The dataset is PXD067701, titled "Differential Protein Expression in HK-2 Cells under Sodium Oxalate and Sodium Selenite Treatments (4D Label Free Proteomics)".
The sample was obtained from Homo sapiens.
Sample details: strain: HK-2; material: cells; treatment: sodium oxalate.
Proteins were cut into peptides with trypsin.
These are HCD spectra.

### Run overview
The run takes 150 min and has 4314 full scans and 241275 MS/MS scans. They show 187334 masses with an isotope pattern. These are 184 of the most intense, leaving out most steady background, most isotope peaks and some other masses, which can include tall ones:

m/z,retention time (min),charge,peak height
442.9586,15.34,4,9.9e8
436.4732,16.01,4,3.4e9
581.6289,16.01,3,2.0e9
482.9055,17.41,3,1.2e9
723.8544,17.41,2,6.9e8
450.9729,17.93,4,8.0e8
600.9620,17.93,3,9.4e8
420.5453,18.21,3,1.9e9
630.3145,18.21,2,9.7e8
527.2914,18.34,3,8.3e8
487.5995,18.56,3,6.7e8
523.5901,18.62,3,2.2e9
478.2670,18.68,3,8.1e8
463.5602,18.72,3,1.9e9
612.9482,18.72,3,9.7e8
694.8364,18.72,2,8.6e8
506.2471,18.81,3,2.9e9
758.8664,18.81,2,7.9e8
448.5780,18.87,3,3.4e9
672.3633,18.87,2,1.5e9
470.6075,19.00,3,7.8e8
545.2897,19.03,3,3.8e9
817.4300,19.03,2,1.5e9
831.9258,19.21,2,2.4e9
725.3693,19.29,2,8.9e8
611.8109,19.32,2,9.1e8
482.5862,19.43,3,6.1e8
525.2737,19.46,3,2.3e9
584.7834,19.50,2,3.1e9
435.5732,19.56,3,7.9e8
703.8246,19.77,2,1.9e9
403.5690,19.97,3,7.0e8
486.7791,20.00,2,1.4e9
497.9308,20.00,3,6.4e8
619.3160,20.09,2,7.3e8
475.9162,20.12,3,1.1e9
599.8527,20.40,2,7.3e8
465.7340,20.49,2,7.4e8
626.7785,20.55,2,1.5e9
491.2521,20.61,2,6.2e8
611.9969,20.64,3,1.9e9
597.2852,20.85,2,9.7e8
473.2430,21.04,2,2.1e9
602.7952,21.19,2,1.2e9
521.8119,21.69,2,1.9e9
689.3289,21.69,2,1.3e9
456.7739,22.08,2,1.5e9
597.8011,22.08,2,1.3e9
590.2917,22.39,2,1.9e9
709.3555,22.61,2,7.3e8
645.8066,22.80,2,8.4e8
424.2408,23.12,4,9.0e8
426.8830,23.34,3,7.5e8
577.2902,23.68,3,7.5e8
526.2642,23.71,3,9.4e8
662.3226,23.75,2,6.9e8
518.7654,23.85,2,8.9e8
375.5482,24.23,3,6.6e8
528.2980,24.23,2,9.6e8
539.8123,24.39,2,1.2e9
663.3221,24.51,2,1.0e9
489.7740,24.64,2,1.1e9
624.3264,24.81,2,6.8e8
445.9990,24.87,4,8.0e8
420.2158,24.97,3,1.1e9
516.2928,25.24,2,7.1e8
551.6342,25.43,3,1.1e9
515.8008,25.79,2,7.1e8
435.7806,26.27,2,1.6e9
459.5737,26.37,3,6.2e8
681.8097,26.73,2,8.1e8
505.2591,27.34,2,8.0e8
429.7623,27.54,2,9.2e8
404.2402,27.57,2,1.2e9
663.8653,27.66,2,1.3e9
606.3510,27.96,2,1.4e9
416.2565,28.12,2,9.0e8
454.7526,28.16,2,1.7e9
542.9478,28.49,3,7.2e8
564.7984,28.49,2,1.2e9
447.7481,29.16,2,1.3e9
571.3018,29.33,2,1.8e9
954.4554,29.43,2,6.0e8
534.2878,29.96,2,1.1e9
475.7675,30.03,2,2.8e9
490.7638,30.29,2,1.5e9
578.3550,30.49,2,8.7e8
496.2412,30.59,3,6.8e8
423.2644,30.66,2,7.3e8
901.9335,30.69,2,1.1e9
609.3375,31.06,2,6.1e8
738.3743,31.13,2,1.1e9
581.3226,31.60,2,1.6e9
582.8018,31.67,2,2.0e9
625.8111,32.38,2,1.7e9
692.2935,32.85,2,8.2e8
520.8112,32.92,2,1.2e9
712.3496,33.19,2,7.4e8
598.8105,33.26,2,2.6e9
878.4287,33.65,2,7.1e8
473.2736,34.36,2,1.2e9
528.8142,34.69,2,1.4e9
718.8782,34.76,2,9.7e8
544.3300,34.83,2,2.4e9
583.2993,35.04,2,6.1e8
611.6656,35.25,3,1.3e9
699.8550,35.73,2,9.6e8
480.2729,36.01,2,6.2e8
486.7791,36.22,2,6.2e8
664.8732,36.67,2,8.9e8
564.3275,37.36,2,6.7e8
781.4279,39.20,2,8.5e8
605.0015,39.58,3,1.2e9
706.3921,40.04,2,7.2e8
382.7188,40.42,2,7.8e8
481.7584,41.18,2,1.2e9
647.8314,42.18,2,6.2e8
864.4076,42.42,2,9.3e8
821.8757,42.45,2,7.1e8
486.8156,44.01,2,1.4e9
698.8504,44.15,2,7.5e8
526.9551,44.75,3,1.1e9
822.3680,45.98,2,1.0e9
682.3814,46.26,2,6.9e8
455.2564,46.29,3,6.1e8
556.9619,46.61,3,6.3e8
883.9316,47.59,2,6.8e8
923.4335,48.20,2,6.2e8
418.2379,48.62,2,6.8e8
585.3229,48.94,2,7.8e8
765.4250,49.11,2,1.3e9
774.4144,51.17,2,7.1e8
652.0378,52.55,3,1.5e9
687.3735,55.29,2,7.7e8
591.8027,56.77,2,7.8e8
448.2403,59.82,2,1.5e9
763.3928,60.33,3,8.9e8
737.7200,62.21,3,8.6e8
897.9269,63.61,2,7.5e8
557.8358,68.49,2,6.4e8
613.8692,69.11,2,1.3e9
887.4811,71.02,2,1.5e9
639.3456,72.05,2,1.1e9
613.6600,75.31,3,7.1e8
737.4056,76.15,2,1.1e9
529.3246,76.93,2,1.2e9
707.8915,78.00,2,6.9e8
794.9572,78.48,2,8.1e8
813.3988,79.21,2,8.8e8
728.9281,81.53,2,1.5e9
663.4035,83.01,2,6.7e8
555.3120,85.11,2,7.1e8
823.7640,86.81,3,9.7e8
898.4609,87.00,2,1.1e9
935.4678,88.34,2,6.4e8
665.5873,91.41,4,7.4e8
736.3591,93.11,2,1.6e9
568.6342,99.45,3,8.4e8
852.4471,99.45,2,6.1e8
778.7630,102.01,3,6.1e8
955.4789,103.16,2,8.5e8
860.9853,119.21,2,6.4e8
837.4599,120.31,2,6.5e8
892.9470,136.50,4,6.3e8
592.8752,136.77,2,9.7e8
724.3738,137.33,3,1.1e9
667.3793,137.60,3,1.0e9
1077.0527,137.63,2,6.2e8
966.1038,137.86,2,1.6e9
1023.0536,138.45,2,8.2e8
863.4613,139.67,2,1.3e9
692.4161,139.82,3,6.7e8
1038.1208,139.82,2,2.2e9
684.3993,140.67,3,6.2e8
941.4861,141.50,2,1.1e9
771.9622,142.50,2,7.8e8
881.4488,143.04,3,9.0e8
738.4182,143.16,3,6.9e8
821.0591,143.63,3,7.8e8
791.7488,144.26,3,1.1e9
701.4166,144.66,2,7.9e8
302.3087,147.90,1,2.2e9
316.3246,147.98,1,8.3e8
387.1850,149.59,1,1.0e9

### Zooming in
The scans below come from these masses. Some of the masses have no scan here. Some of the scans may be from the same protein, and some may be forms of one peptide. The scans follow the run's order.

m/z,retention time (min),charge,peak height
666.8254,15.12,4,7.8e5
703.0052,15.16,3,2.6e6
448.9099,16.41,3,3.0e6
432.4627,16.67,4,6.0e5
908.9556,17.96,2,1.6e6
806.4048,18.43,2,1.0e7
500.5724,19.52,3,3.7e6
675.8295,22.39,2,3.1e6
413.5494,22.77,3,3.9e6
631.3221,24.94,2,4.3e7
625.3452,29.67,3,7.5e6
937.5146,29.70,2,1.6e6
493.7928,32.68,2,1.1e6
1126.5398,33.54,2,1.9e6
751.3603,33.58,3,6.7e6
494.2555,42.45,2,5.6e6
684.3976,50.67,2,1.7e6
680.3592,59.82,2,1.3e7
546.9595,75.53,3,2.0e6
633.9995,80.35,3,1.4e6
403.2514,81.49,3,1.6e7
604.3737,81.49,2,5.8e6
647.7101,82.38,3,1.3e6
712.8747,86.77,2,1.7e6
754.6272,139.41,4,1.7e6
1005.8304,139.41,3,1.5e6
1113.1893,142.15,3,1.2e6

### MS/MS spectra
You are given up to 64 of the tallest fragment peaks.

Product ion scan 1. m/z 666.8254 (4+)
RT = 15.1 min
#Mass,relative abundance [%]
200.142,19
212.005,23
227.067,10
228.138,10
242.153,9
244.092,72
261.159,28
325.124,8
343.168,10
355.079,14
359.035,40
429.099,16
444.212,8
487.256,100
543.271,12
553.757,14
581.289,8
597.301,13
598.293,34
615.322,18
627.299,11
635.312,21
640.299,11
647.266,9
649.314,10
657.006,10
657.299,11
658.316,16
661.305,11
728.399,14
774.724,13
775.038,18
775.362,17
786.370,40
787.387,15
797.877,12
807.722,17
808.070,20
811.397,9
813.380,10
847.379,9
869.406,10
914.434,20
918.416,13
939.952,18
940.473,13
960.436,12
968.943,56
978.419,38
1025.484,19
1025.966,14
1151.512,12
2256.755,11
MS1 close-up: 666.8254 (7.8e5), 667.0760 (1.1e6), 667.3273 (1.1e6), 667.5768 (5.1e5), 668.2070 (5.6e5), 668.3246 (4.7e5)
ID: DQVAEKDPTQHKEDEGEIQPENK
Match confidence: 90%
Interpreted peaks: 261.159: y2, 487.256: y4, 615.322: y5, 728.399: y6, 939.952: y16(2+), 807.722: y21(3+), 244.092: b2, 343.168: b3, 786.370: b7, 811.397: b14(2+), 968.943: b17(2+), 1025.484: b18(2+), 597.301: y5-H2O, 598.293: y5-NH3, 227.067: b2-NH3, 960.436: b17-NH3(2+), 200.142: internal-QV-CO, 228.138: internal-QV, 242.153: internal-IQ, 444.212: internal-AEKD

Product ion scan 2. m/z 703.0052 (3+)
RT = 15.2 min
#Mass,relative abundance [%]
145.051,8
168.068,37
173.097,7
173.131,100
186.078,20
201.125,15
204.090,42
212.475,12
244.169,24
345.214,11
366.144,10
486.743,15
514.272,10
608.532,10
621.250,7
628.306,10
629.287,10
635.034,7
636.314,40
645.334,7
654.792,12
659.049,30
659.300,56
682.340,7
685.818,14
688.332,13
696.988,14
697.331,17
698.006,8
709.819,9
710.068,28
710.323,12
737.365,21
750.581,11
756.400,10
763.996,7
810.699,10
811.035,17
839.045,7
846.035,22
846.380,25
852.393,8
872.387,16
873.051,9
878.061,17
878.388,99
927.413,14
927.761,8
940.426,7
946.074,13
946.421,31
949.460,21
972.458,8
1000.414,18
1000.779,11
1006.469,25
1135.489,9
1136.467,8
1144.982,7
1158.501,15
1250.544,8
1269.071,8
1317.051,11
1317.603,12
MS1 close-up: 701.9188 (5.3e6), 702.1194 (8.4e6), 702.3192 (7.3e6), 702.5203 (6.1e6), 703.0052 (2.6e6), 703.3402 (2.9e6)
ID: LREDNKTDEGPDTPSYNR
Match confidence: 99%
Interpreted peaks: 636.314: y5, 737.365: y6, 852.393: y7, 949.460: y8, 1006.469: y9, 1135.489: y10, 1250.544: y11, 514.272: b4, 628.306: b5, 756.400: b6, 972.458: b8, 486.743: b8(2+), 685.818: b12(2+), 846.380: y15-NH3(2+), 696.988: prec-H2O(3+), 697.331: prec-NH3(3+)

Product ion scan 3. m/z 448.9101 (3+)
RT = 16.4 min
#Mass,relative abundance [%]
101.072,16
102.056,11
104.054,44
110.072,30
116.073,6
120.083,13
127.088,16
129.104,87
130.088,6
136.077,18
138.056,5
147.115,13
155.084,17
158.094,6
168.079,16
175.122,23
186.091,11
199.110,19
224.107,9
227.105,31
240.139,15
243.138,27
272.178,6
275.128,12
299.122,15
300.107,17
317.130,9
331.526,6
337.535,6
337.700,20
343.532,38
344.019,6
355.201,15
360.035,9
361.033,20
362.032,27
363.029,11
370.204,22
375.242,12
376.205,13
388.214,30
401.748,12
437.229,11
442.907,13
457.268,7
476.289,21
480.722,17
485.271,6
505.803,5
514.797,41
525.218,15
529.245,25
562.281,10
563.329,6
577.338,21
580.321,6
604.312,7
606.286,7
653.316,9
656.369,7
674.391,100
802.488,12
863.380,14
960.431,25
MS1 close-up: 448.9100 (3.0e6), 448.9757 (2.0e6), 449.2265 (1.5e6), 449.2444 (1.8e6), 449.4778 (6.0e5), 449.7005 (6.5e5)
ID: QGMPEKPTTTVR
Match confidence: 99%
Interpreted peaks: 175.122: y1, 375.242: y3, 476.289: y4, 577.338: y5, 674.391: y6, 337.700: y6(2+), 802.488: y7, 401.748: y7(2+), 514.797: y9(2+), 343.532: y9(3+), 580.321: y10(2+), 186.091: b2, 317.130: b3, 457.268: y8-H2O(2+), 168.079: b2-H2O, 299.122: b3-H2O, 300.107: b3-NH3, 525.218: b5-H2O, 653.316: b6-H2O, 101.072: a1, 158.094: a2, 442.907: prec-H2O(3+), 355.201: internal-PEK, 102.056: Imm-E, 104.054: Imm-M

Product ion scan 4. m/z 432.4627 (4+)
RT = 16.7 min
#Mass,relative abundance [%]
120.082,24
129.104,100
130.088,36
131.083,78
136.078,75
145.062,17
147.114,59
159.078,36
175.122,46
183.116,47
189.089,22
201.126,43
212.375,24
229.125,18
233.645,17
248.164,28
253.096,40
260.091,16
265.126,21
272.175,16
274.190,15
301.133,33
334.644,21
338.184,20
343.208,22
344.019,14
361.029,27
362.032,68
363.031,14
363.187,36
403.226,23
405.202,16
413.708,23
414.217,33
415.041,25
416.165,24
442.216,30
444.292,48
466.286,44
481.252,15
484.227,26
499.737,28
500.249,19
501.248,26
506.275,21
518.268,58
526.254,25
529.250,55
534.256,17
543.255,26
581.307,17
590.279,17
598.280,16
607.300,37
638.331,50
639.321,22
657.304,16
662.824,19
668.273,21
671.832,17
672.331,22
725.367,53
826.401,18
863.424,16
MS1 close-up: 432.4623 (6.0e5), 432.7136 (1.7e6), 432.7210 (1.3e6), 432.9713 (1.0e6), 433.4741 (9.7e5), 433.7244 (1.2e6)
ID: LYHDISGDTSGDYRK
Match confidence: 99%
Interpreted peaks: 147.114: y1, 466.286: y3, 233.645: y3(2+), 581.307: y4, 638.331: y5, 725.367: y6, 363.187: y6(2+), 826.401: y7, 413.708: y7(2+), 499.737: y9(2+), 543.255: y10(2+), 657.304: y12(2+), 484.227: y13(3+), 414.217: b3, 529.250: b4, 265.126: b4(2+), 129.104: y1-H2O, 130.088: y1-NH3, 405.202: y7-NH3(2+), 534.256: y10-H2O(2+), 501.248: a4, 260.091: internal-SGD, 136.078: Imm-Y

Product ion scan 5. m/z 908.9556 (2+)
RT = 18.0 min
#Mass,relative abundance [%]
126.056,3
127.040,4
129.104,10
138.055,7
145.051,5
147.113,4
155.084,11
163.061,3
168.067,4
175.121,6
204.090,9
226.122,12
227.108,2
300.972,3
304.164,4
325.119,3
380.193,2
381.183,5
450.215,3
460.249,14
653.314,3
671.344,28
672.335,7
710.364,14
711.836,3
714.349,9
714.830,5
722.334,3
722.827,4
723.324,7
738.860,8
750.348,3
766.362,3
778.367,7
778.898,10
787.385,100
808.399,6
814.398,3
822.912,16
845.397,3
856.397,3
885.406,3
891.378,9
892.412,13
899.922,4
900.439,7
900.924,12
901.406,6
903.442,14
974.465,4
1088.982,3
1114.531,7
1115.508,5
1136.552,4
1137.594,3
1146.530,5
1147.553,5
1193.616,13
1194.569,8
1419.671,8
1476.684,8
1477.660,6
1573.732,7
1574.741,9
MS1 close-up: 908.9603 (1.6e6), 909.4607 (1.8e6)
ID: ATAPGPEGGGTLHPNPTDK
Match confidence: 99%
Interpreted peaks: 147.113: y1, 460.249: y4, 671.344: y6, 808.399: y7, 1136.552: y11, 1419.671: y14, 1476.684: y15, 738.860: y15(2+), 1573.732: y16, 787.385: y16(2+), 822.912: y17(2+), 778.367: b17(2+), 129.104: y1-H2O, 653.314: y6-H2O, 814.398: y17-NH3(2+), 155.084: b2-H2O, 226.122: b3-H2O, 380.193: b5-H2O, 899.922: prec-H2O(2+), 900.439: prec-NH3(2+), 1574.741: y16 M+1

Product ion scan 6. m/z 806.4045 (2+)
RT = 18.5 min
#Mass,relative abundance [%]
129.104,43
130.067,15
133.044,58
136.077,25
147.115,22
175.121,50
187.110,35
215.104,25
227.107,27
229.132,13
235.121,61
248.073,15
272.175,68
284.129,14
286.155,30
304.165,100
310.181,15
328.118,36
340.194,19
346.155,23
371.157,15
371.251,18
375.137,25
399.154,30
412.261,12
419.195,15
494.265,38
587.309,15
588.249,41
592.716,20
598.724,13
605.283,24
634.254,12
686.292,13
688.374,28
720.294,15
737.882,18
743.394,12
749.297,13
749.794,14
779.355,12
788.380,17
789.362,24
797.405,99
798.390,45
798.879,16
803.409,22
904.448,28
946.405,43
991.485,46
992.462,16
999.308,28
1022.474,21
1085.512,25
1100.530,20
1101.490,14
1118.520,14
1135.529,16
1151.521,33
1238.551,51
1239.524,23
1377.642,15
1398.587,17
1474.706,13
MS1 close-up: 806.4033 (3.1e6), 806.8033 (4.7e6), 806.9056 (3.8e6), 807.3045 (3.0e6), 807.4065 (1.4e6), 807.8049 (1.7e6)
ID: HPEIINENGNPSYK
Match confidence: 99%
Interpreted peaks: 147.115: y1, 310.181: y2, 494.265: y4, 779.355: y7, 1022.474: y9, 1135.529: y10, 1377.642: y12, 1474.706: y13, 235.121: b2, 1118.520: b10, 129.104: y1-H2O, 346.155: b3-H2O, 1100.530: b10-H2O, 1101.490: b10-NH3, 136.077: Imm-Y

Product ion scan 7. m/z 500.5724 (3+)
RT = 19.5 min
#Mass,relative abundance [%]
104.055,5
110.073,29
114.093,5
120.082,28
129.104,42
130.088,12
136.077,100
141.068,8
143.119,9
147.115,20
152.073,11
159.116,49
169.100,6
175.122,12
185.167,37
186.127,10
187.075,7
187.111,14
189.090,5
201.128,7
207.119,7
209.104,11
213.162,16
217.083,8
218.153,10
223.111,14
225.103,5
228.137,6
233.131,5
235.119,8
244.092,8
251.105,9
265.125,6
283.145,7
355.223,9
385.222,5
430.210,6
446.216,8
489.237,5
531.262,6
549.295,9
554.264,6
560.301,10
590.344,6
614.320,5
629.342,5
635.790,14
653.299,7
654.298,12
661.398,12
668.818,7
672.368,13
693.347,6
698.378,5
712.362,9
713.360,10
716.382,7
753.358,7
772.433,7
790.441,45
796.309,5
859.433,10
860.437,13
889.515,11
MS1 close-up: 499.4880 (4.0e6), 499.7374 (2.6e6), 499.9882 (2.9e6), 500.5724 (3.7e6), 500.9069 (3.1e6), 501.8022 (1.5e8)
ID: YPYEHSYGLEGGK
Match confidence: 45%
Interpreted peaks: 147.115: y1, 560.301: y6, 668.818: y12(2+), 129.104: y1-H2O, 130.088: y1-NH3, 187.111: y2-NH3, 233.131: a2, 244.092: internal-EGG, 110.073: Imm-H, 136.077: Imm-Y

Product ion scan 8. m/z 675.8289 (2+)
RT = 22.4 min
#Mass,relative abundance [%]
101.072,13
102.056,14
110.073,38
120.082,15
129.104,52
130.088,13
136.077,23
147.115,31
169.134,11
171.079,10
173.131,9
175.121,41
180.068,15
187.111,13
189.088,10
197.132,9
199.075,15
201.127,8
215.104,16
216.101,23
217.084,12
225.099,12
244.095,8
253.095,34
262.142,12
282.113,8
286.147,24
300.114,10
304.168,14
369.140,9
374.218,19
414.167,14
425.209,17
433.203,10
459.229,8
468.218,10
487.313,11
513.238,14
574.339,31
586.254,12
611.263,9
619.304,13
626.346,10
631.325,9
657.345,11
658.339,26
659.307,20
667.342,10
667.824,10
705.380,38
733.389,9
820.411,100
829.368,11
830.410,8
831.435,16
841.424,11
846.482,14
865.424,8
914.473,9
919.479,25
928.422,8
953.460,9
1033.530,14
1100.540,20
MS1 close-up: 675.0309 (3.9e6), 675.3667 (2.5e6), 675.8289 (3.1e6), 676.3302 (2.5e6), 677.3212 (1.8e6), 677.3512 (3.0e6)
ID: ESTNVDMSLAQR
Match confidence: 99%
Interpreted peaks: 175.121: y1, 374.218: y3, 574.339: y5, 705.380: y6, 820.411: y7, 919.479: y8, 1033.530: y9, 217.084: b2, 199.075: b2-H2O, 414.167: b4-H2O, 513.238: b5-H2O, 102.056: a1, 189.088: a2, 101.072: Imm-Q

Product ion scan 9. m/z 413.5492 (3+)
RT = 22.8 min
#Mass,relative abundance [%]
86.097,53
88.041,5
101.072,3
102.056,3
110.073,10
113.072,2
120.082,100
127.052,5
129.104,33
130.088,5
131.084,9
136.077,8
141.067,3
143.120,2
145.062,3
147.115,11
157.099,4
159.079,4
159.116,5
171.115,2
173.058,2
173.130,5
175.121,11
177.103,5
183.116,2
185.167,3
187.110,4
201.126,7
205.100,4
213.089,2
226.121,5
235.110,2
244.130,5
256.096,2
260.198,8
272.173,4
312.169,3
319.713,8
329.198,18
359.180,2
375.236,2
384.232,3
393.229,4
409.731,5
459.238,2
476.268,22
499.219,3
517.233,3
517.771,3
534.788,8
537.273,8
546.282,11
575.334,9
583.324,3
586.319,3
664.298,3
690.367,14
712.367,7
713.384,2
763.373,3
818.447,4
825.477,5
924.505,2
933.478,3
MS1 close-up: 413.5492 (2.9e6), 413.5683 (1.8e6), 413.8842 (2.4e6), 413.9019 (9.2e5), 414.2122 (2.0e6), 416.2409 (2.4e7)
ID: FGTDKDVFGPR
Match confidence: 99%
Interpreted peaks: 175.121: y1, 272.173: y2, 329.198: y3, 476.268: y4, 575.334: y5, 690.367: y6, 818.447: y7, 409.731: y7(2+), 933.478: y8, 517.771: y9(2+), 546.282: y10(2+), 205.100: b2, 664.298: b6, 763.373: b7, 312.169: y3-NH3, 459.238: y4-NH3, 537.273: y10-H2O(2+), 177.103: a2, 131.084: internal-GT-CO, 141.067: internal-GT-H2O, 159.079: internal-GT, 244.130: internal-DK, 88.041: Imm-D, 120.082: Imm-F

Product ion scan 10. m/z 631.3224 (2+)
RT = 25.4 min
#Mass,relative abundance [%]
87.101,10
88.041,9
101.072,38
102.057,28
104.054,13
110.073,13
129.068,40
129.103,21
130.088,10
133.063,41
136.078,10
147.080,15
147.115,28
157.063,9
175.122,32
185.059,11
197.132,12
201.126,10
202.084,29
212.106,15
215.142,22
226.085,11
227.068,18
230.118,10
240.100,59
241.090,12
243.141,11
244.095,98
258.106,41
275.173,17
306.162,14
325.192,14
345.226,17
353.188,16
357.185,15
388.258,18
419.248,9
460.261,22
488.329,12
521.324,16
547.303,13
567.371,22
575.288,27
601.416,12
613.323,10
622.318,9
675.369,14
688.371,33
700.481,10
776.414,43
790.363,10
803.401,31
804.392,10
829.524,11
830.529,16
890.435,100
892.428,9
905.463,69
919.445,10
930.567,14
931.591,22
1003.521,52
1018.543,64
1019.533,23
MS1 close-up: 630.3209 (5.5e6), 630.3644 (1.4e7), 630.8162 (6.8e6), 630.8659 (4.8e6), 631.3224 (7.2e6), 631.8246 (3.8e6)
ID: DQIETQQLMR
Match confidence: 99%
Interpreted peaks: 175.122: y1, 306.162: y2, 419.248: y3, 547.303: y4, 675.369: y5, 776.414: y6, 905.463: y7, 1018.543: y8, 244.095: b2, 357.185: b3, 226.085: b2-H2O, 227.068: b2-NH3, 88.041: a1, 622.318: prec-H2O(2+), 101.072: Imm-Q, 102.057: Imm-E, 104.054: Imm-M

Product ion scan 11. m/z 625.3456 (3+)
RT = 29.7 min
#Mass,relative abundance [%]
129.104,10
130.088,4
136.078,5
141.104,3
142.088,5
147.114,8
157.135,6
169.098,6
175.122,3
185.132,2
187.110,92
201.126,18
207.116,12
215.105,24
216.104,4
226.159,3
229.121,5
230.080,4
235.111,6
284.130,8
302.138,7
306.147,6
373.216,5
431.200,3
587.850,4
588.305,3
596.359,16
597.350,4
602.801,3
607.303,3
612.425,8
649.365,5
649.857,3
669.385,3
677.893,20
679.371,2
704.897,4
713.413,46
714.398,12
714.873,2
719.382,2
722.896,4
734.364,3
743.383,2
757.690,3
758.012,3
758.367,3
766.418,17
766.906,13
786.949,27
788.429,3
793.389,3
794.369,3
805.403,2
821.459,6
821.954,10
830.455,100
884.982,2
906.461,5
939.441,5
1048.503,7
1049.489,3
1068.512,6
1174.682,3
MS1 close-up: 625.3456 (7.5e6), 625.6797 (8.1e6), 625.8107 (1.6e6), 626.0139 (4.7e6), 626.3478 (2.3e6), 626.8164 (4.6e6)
ID: DVSFAYPNRPDRPVLK
Match confidence: 99%
Interpreted peaks: 147.114: y1, 612.425: y5, 596.359: y10(2+), 677.893: y11(2+), 713.413: y12(2+), 786.949: y13(2+), 830.455: y14(2+), 215.105: b2, 302.138: b3, 758.367: b13(2+), 129.104: y1-H2O, 130.088: y1-NH3, 1174.682: y10-NH3, 587.850: y10-NH3(2+), 669.385: y11-NH3(2+), 704.897: y12-NH3(2+), 821.459: y14-H2O(2+), 821.954: y14-NH3(2+), 284.130: b3-H2O, 431.200: b4-H2O, 187.110: a2, 207.116: internal-SF-CO, 235.111: internal-SF, 306.147: internal-SFA, 136.078: Imm-Y

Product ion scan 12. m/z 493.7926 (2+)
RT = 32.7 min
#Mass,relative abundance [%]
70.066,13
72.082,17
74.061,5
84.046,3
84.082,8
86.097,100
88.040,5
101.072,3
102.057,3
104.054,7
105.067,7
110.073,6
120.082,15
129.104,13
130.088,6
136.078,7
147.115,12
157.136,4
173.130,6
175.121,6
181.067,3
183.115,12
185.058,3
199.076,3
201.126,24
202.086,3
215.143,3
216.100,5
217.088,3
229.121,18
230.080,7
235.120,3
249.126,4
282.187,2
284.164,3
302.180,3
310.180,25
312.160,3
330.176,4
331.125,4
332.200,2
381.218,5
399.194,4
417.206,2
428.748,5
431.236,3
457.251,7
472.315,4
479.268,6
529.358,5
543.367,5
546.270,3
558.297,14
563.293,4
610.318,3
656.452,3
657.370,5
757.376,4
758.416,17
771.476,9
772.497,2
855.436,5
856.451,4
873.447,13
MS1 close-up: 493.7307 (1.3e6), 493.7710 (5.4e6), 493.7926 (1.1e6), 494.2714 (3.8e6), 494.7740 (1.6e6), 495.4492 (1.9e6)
ID: SQDLALIAR
Match confidence: 70%
Interpreted peaks: 175.121: y1, 543.367: y5, 656.452: y6, 771.476: y7, 216.100: b2, 331.125: b3, 199.076: b2-NH3, 610.318: b6-H2O, 84.046: Imm-Q-NH3, 86.097: Imm-L/I, 88.040: Imm-D, 101.072: Imm-Q

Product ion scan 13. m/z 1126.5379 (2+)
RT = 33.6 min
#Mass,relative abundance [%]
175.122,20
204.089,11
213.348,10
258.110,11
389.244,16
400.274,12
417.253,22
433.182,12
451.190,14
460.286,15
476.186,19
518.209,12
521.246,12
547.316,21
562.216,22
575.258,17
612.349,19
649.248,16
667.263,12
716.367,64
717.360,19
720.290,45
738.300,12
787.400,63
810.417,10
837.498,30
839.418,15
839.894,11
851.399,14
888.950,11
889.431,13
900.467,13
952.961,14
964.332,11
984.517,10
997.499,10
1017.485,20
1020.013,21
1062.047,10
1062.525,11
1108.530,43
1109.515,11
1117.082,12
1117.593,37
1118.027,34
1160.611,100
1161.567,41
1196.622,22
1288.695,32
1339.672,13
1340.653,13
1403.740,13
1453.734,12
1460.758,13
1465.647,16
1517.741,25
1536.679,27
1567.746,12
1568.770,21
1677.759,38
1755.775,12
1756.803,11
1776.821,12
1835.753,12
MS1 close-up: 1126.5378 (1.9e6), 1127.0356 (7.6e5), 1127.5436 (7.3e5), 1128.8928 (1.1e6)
ID: SMEQVC(cam)GGDKPYIAPSDLER
Match confidence: 99%
Interpreted peaks: 175.122: y1, 417.253: y3, 716.367: y6, 787.400: y7, 900.467: y8, 1160.611: y10, 1288.695: y11, 1403.740: y12, 1460.758: y13, 1517.741: y14, 1677.759: y15, 839.418: y15(2+), 888.950: y16(2+), 952.961: y17(2+), 1017.485: y18(2+), 476.186: b4, 575.258: b5, 964.332: b9, 1465.647: b13, 1536.679: b14, 1118.027: prec-NH3(2+), 258.110: internal-EQ

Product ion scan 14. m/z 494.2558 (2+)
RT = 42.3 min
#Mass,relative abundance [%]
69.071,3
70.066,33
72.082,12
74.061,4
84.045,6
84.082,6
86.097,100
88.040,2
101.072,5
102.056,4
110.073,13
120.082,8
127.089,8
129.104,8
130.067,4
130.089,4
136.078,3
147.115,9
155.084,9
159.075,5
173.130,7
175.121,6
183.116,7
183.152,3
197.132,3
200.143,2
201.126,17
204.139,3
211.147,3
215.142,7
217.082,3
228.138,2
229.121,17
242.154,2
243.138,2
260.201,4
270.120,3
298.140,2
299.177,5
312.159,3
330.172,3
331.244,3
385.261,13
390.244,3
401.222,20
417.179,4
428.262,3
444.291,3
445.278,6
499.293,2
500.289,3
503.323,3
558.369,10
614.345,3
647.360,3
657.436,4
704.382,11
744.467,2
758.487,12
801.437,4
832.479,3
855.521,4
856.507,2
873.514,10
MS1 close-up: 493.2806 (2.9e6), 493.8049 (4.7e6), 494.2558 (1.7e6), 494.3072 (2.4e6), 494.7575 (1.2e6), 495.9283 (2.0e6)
ID: DAPGFDPLR
Match confidence: 99%
Interpreted peaks: 175.121: y1, 385.261: y3, 500.289: y4, 647.360: y5, 704.382: y6, 801.437: y7, 401.222: y7(2+), 88.040: a1, 127.089: internal-PG-CO, 155.084: internal-PG, 183.152: internal-PL-CO, 211.147: internal-PL, 417.179: internal-PGFD, 70.066: Imm-P, 86.097: Imm-L/I, 120.082: Imm-F

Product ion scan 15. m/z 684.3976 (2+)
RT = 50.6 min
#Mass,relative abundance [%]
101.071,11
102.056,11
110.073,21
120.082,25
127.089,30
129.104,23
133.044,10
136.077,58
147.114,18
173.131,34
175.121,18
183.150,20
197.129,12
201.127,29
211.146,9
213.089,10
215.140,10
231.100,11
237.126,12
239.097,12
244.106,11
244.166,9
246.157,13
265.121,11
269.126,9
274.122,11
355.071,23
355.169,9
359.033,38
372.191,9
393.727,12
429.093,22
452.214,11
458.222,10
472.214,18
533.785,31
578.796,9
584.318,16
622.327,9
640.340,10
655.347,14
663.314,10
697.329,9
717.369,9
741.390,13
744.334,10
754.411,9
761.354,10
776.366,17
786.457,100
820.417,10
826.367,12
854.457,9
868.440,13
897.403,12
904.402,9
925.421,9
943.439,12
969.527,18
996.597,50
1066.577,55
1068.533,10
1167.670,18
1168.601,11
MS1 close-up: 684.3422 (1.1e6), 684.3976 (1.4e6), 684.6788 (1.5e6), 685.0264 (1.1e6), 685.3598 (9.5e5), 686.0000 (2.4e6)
ID: SIGNPIPTVVSGAR
Match confidence: 55%
Interpreted peaks: 175.121: y1, 246.157: y2, 786.457: y8, 393.727: y8(2+), 996.597: y10, 1167.670: y12, 584.318: y12(2+), 201.127: b2, 372.191: b4, 355.169: b4-NH3, 452.214: b5-NH3, 173.131: a2, 269.126: internal-GNP

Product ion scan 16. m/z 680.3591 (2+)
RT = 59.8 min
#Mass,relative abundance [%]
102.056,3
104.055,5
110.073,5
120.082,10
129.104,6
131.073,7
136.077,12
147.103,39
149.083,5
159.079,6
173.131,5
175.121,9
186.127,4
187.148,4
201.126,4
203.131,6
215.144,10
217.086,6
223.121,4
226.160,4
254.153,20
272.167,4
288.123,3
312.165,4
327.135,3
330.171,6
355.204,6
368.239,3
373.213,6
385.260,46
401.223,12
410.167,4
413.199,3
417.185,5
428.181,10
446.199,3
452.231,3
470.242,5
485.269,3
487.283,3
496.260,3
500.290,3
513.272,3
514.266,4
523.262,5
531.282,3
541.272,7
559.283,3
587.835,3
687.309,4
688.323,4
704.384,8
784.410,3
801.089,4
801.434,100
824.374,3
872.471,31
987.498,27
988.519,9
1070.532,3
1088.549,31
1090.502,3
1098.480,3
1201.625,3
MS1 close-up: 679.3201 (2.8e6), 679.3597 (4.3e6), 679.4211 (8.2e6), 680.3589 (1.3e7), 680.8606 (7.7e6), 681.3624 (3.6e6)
Relative to scan 14, this peptide measures about 372.21 Da heavier. Recurring here: scan 14's y1, y3, y4, y6, y7 and y7(2+).
ID: GTITDAPGFDPLR
Match confidence: 99%
Interpreted peaks: 175.121: y1, 385.260: y3, 500.290: y4, 704.384: y6, 801.434: y7, 401.223: y7(2+), 872.471: y8, 987.498: y9, 1088.549: y10, 1201.625: y11, 159.079: b2, 272.167: b3, 373.213: b4, 559.283: b6, 368.239: y3-NH3, 784.410: y7-NH3, 1070.532: y10-H2O, 254.153: b3-H2O, 355.204: b4-H2O, 541.272: b6-H2O, 531.282: a6, 187.148: internal-TI-CO, 215.144: internal-TI, 217.086: internal-TD, 288.123: internal-TDA, 330.171: internal-ITD, 417.185: internal-PGFD, 120.082: Imm-F

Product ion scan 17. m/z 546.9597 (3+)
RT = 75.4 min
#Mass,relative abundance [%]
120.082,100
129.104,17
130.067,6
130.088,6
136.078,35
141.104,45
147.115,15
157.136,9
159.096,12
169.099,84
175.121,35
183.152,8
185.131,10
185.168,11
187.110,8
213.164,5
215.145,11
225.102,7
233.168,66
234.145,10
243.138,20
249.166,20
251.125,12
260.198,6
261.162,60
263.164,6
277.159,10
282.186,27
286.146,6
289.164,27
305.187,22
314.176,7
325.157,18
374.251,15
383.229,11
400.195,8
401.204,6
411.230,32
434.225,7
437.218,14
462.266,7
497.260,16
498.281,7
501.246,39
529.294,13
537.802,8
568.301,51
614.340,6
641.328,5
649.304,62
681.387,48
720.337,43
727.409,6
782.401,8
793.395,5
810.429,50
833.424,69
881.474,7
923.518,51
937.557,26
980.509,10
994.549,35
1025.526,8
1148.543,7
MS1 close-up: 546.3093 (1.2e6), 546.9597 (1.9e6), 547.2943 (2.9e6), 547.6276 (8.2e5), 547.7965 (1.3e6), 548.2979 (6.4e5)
ID: GSFWSHPLLIPDNR
Match confidence: 99%
Interpreted peaks: 175.121: y1, 289.164: y2, 501.246: y4, 251.125: y4(2+), 614.340: y5, 727.409: y6, 937.557: y8, 537.802: y9(2+), 1025.526: b9, 529.294: y9-NH3(2+), 782.401: y13-H2O(2+), 120.082: Imm-F, 159.096: Imm-W

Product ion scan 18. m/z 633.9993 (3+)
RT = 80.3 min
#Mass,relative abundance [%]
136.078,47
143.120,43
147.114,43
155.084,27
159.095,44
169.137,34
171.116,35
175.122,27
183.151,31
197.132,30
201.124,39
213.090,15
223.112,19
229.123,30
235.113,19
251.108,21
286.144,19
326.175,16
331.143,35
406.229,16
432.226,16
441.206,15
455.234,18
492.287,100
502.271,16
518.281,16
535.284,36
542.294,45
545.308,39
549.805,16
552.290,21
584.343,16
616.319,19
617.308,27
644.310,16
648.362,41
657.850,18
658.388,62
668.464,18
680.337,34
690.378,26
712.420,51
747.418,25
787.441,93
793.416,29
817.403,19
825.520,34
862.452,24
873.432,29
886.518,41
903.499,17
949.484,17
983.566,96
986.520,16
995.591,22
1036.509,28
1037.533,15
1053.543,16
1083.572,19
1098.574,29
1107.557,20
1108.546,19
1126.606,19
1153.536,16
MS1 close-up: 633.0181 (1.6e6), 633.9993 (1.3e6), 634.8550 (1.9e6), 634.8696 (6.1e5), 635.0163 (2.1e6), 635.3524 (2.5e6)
ID: GPPIEDAIASSDVLETASK
Match confidence: 99%
Interpreted peaks: 147.114: y1, 406.229: y4, 648.362: y6, 747.418: y7, 862.452: y8, 949.484: y9, 1036.509: y10, 1107.557: y11, 873.432: y17(2+), 155.084: b2, 680.337: b7, 793.416: b8, 1153.536: b12

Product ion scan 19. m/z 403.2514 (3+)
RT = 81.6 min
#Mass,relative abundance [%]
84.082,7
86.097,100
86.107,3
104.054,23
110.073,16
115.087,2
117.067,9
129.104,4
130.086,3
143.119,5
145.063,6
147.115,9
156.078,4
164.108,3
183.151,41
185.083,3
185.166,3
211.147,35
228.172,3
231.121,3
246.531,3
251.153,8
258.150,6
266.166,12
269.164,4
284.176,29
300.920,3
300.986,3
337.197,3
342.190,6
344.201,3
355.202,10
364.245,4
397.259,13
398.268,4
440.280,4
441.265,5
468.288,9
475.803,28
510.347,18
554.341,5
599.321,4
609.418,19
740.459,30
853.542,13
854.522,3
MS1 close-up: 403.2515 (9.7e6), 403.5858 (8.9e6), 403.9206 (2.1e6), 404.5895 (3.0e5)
ID: SGLPLMVIIHK
Match confidence: 99%
Interpreted peaks: 147.115: y1, 284.176: y2, 397.259: y3, 510.347: y4, 609.418: y5, 740.459: y6, 853.542: y7, 475.803: y8(2+), 145.063: b2, 258.150: b3, 355.202: b4, 468.288: b5, 129.104: y1-H2O, 130.086: y1-NH3, 266.166: y2-H2O, 117.067: a2, 183.151: internal-LP-CO, 211.147: internal-LP, 231.121: internal-MV, 251.153: internal-IH, 342.190: internal-PLM, 554.341: internal-PLMVI, 84.082: Imm-K-NH3, 86.097: Imm-L/I, 104.054: Imm-M, 110.073: Imm-H

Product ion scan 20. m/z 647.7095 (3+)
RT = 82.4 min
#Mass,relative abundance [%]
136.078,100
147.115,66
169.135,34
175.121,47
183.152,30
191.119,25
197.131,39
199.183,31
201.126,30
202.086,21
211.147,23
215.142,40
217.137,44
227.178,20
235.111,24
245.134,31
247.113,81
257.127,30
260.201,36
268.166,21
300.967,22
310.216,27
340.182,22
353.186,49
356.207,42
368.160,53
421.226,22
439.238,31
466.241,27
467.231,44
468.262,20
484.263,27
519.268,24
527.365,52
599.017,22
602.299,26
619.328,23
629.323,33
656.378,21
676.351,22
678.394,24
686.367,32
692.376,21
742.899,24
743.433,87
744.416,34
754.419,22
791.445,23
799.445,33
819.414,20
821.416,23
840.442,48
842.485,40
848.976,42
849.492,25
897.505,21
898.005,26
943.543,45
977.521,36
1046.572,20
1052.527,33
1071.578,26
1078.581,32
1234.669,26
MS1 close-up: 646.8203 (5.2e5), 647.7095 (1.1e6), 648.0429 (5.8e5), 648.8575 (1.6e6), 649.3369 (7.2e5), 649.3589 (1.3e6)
ID: FPVLLHYQTVSEPAVIK
Match confidence: 99%
Interpreted peaks: 147.115: y1, 260.201: y2, 527.365: y5, 743.433: y7, 842.485: y8, 943.543: y9, 1234.669: y11, 686.367: y12(2+), 742.899: y13(2+), 799.445: y14(2+), 848.976: y15(2+), 897.505: y16(2+), 898.005: b16(2+), 217.137: a2, 268.166: internal-PAV, 136.078: Imm-Y

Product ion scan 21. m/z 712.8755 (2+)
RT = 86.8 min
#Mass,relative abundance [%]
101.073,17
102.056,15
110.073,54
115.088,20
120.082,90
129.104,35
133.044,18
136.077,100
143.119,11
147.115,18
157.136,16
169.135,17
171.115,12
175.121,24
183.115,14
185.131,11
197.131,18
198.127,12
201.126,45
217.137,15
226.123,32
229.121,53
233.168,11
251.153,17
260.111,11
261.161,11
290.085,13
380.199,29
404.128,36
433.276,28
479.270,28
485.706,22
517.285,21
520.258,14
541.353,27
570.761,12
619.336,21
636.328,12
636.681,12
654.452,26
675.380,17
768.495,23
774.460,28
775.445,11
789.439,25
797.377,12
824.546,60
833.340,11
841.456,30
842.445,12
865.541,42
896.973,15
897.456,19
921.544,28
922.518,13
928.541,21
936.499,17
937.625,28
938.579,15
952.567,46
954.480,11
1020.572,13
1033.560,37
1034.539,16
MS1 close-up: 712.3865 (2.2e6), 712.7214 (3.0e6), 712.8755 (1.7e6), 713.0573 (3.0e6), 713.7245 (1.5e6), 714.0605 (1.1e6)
ID: EVYPFGIVGMANK
Match confidence: 99%
Interpreted peaks: 147.115: y1, 261.161: y2, 520.258: y5, 619.336: y6, 789.439: y8, 936.499: y9, 1033.560: y10, 517.285: y10(2+), 229.121: b2, 129.104: y1-H2O, 102.056: a1, 201.126: a2, 260.111: internal-GMA, 120.082: Imm-F, 136.077: Imm-Y

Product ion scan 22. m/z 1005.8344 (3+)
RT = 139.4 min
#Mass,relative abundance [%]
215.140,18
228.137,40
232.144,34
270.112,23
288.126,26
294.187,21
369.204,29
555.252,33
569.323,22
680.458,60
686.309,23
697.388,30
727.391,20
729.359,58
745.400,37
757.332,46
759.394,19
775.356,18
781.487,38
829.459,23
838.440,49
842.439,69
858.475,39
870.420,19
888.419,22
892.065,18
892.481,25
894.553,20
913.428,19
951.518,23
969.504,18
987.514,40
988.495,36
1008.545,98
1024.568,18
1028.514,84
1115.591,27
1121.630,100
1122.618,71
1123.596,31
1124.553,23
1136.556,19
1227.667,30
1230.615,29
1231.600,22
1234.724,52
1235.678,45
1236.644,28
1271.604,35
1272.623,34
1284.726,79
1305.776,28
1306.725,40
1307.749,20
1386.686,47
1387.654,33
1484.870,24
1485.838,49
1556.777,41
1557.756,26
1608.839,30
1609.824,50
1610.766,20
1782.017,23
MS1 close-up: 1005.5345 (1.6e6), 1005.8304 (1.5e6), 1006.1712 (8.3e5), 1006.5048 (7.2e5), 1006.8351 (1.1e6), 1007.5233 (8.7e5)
ID: KGDIMTVLEQDTQGLDGWWLC(cam)SLHGR
Match confidence: 90%
Interpreted peaks: 232.144: y2, 369.204: y3, 569.323: y5, 729.359: y6, 842.439: y7, 1028.514: y8, 1271.604: y10, 1556.777: y13, 745.400: b7, 858.475: b8, 987.514: b9, 1115.591: b10, 1230.615: b11, 727.391: b7-H2O, 969.504: b9-H2O
Likely co-fragmented peptide: EGTIGDMAILGITESFQVK (2+, m/z 1005.03): 838.440: y7, 888.419: b9, 1008.545: y9, 1121.630: y10, 1234.724: y11, 1608.839: y15

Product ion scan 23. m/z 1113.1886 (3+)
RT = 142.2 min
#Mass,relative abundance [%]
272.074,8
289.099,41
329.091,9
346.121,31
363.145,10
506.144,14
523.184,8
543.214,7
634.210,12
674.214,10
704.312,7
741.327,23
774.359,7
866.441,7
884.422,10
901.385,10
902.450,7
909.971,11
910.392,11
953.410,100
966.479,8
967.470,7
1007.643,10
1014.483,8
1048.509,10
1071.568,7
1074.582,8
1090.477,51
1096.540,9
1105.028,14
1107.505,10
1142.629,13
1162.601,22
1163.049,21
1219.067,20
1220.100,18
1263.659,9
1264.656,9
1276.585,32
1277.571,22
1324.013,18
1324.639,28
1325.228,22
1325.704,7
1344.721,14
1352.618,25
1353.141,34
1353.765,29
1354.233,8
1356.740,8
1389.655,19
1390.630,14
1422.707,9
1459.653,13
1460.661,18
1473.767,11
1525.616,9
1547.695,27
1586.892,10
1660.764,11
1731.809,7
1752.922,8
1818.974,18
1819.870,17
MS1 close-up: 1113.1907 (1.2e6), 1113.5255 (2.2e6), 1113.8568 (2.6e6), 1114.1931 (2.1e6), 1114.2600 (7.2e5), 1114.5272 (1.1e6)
ID: C(cam)QGC(cam)QGPILDNYISALSALWHPDC(cam)FVC(cam)R
Match confidence: 99%
Interpreted peaks: 741.327: y5, 953.410: y7, 1090.477: y8, 1389.655: y10, 1460.661: y11, 1547.695: y12, 774.359: y12(2+), 1660.764: y13, 1731.809: y14, 966.479: y16(2+), 1105.028: y18(2+), 1219.067: y20(2+), 289.099: b2, 346.121: b3, 506.144: b4, 634.210: b5, 901.385: b8, 272.074: b2-NH3, 329.091: b3-NH3, 674.214: b6-NH3, 1107.505: prec-NH3(3+)

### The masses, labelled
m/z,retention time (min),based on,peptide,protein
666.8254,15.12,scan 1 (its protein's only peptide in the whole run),DQVAEKDPTQHKEDEGEIQPENK,SHTN1 (rests on one peptide)
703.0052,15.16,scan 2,LREDNKTDEGPDTPSYNR,CEP170
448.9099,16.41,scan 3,QGMPEKPTTTVR,MSH2
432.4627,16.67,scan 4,LYHDISGDTSGDYRK,ANXA11
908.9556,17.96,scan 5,ATAPGPEGGGTLHPNPTDK,BCAR1
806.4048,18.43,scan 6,HPEIINENGNPSYK,TXNDC12
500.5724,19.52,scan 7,YPYEHSYGLEGGK (only a guess),"ATL2, if the peptide is right"
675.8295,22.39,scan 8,ESTNVDMSLAQR,ANXA11
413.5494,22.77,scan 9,FGTDKDVFGPR,SCAF4
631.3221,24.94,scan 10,DQIETQQLMR,EHD1 (or a close relative)
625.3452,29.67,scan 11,DVSFAYPNRPDRPVLK,TAP2
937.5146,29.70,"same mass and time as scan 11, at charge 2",DVSFAYPNRPDRPVLK,TAP2
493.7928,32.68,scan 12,SQDLALIAR (uncertain),"CEP170 (or a close relative), if the peptide is right"
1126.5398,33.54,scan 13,SMEQVC(cam)GGDKPYIAPSDLER,ATL2
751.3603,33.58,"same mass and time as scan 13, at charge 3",SMEQVC(cam)GGDKPYIAPSDLER,ATL2
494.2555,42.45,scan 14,DAPGFDPLR,ANXA11
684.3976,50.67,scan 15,SIGNPIPTVVSGAR (uncertain),"SCAF4, if the peptide is right"
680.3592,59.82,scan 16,GTITDAPGFDPLR,ANXA11
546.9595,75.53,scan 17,GSFWSHPLLIPDNR,EHD1 (or a close relative)
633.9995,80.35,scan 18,GPPIEDAIASSDVLETASK,HBS1L
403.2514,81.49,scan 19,SGLPLMVIIHK,TXNDC12
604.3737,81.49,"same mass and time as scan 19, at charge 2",SGLPLMVIIHK,TXNDC12
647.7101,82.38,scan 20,FPVLLHYQTVSEPAVIK,HBS1L
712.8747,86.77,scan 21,EVYPFGIVGMANK,CSDE1
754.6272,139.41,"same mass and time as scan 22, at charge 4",KGDIMTVLEQDTQGLDGWWLC(cam)SLHGR,BCAR1
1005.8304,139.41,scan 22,KGDIMTVLEQDTQGLDGWWLC(cam)SLHGR,BCAR1
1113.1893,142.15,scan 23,C(cam)QGC(cam)QGPILDNYISALSALWHPDC(cam)FVC(cam)R,TGFB1I1

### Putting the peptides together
- Scans 4, 8, 14 and 16: 4 peptides of Annexin A11 (ANXA11, P50995). These scans cover residues 192-204, 348-359 and 481-495 of its 505 residues.
- Scans 5 and 22: 2 peptides of Breast cancer anti-estrogen resistance protein 1 (BCAR1, P56945). These scans cover residues 26-51 and 610-628 of its 870 residues.
- Scans 6 and 19: 2 peptides of Thioredoxin domain-containing protein 12 (TXNDC12, O95881). These scans cover residues 53-63 and 125-138 of its 172 residues.
- Scans 10 and 17: 2 peptides of EH domain-containing protein 1 (EHD1, Q9H4M9). These scans cover residues 222-231 and 255-268 of its 534 residues. Each could also come from a close relative.
- Scans 18 and 20: 2 peptides of HBS1-like protein (HBS1L, Q9Y450). These scans cover residues 196-214 and 598-614 of its 684 residues.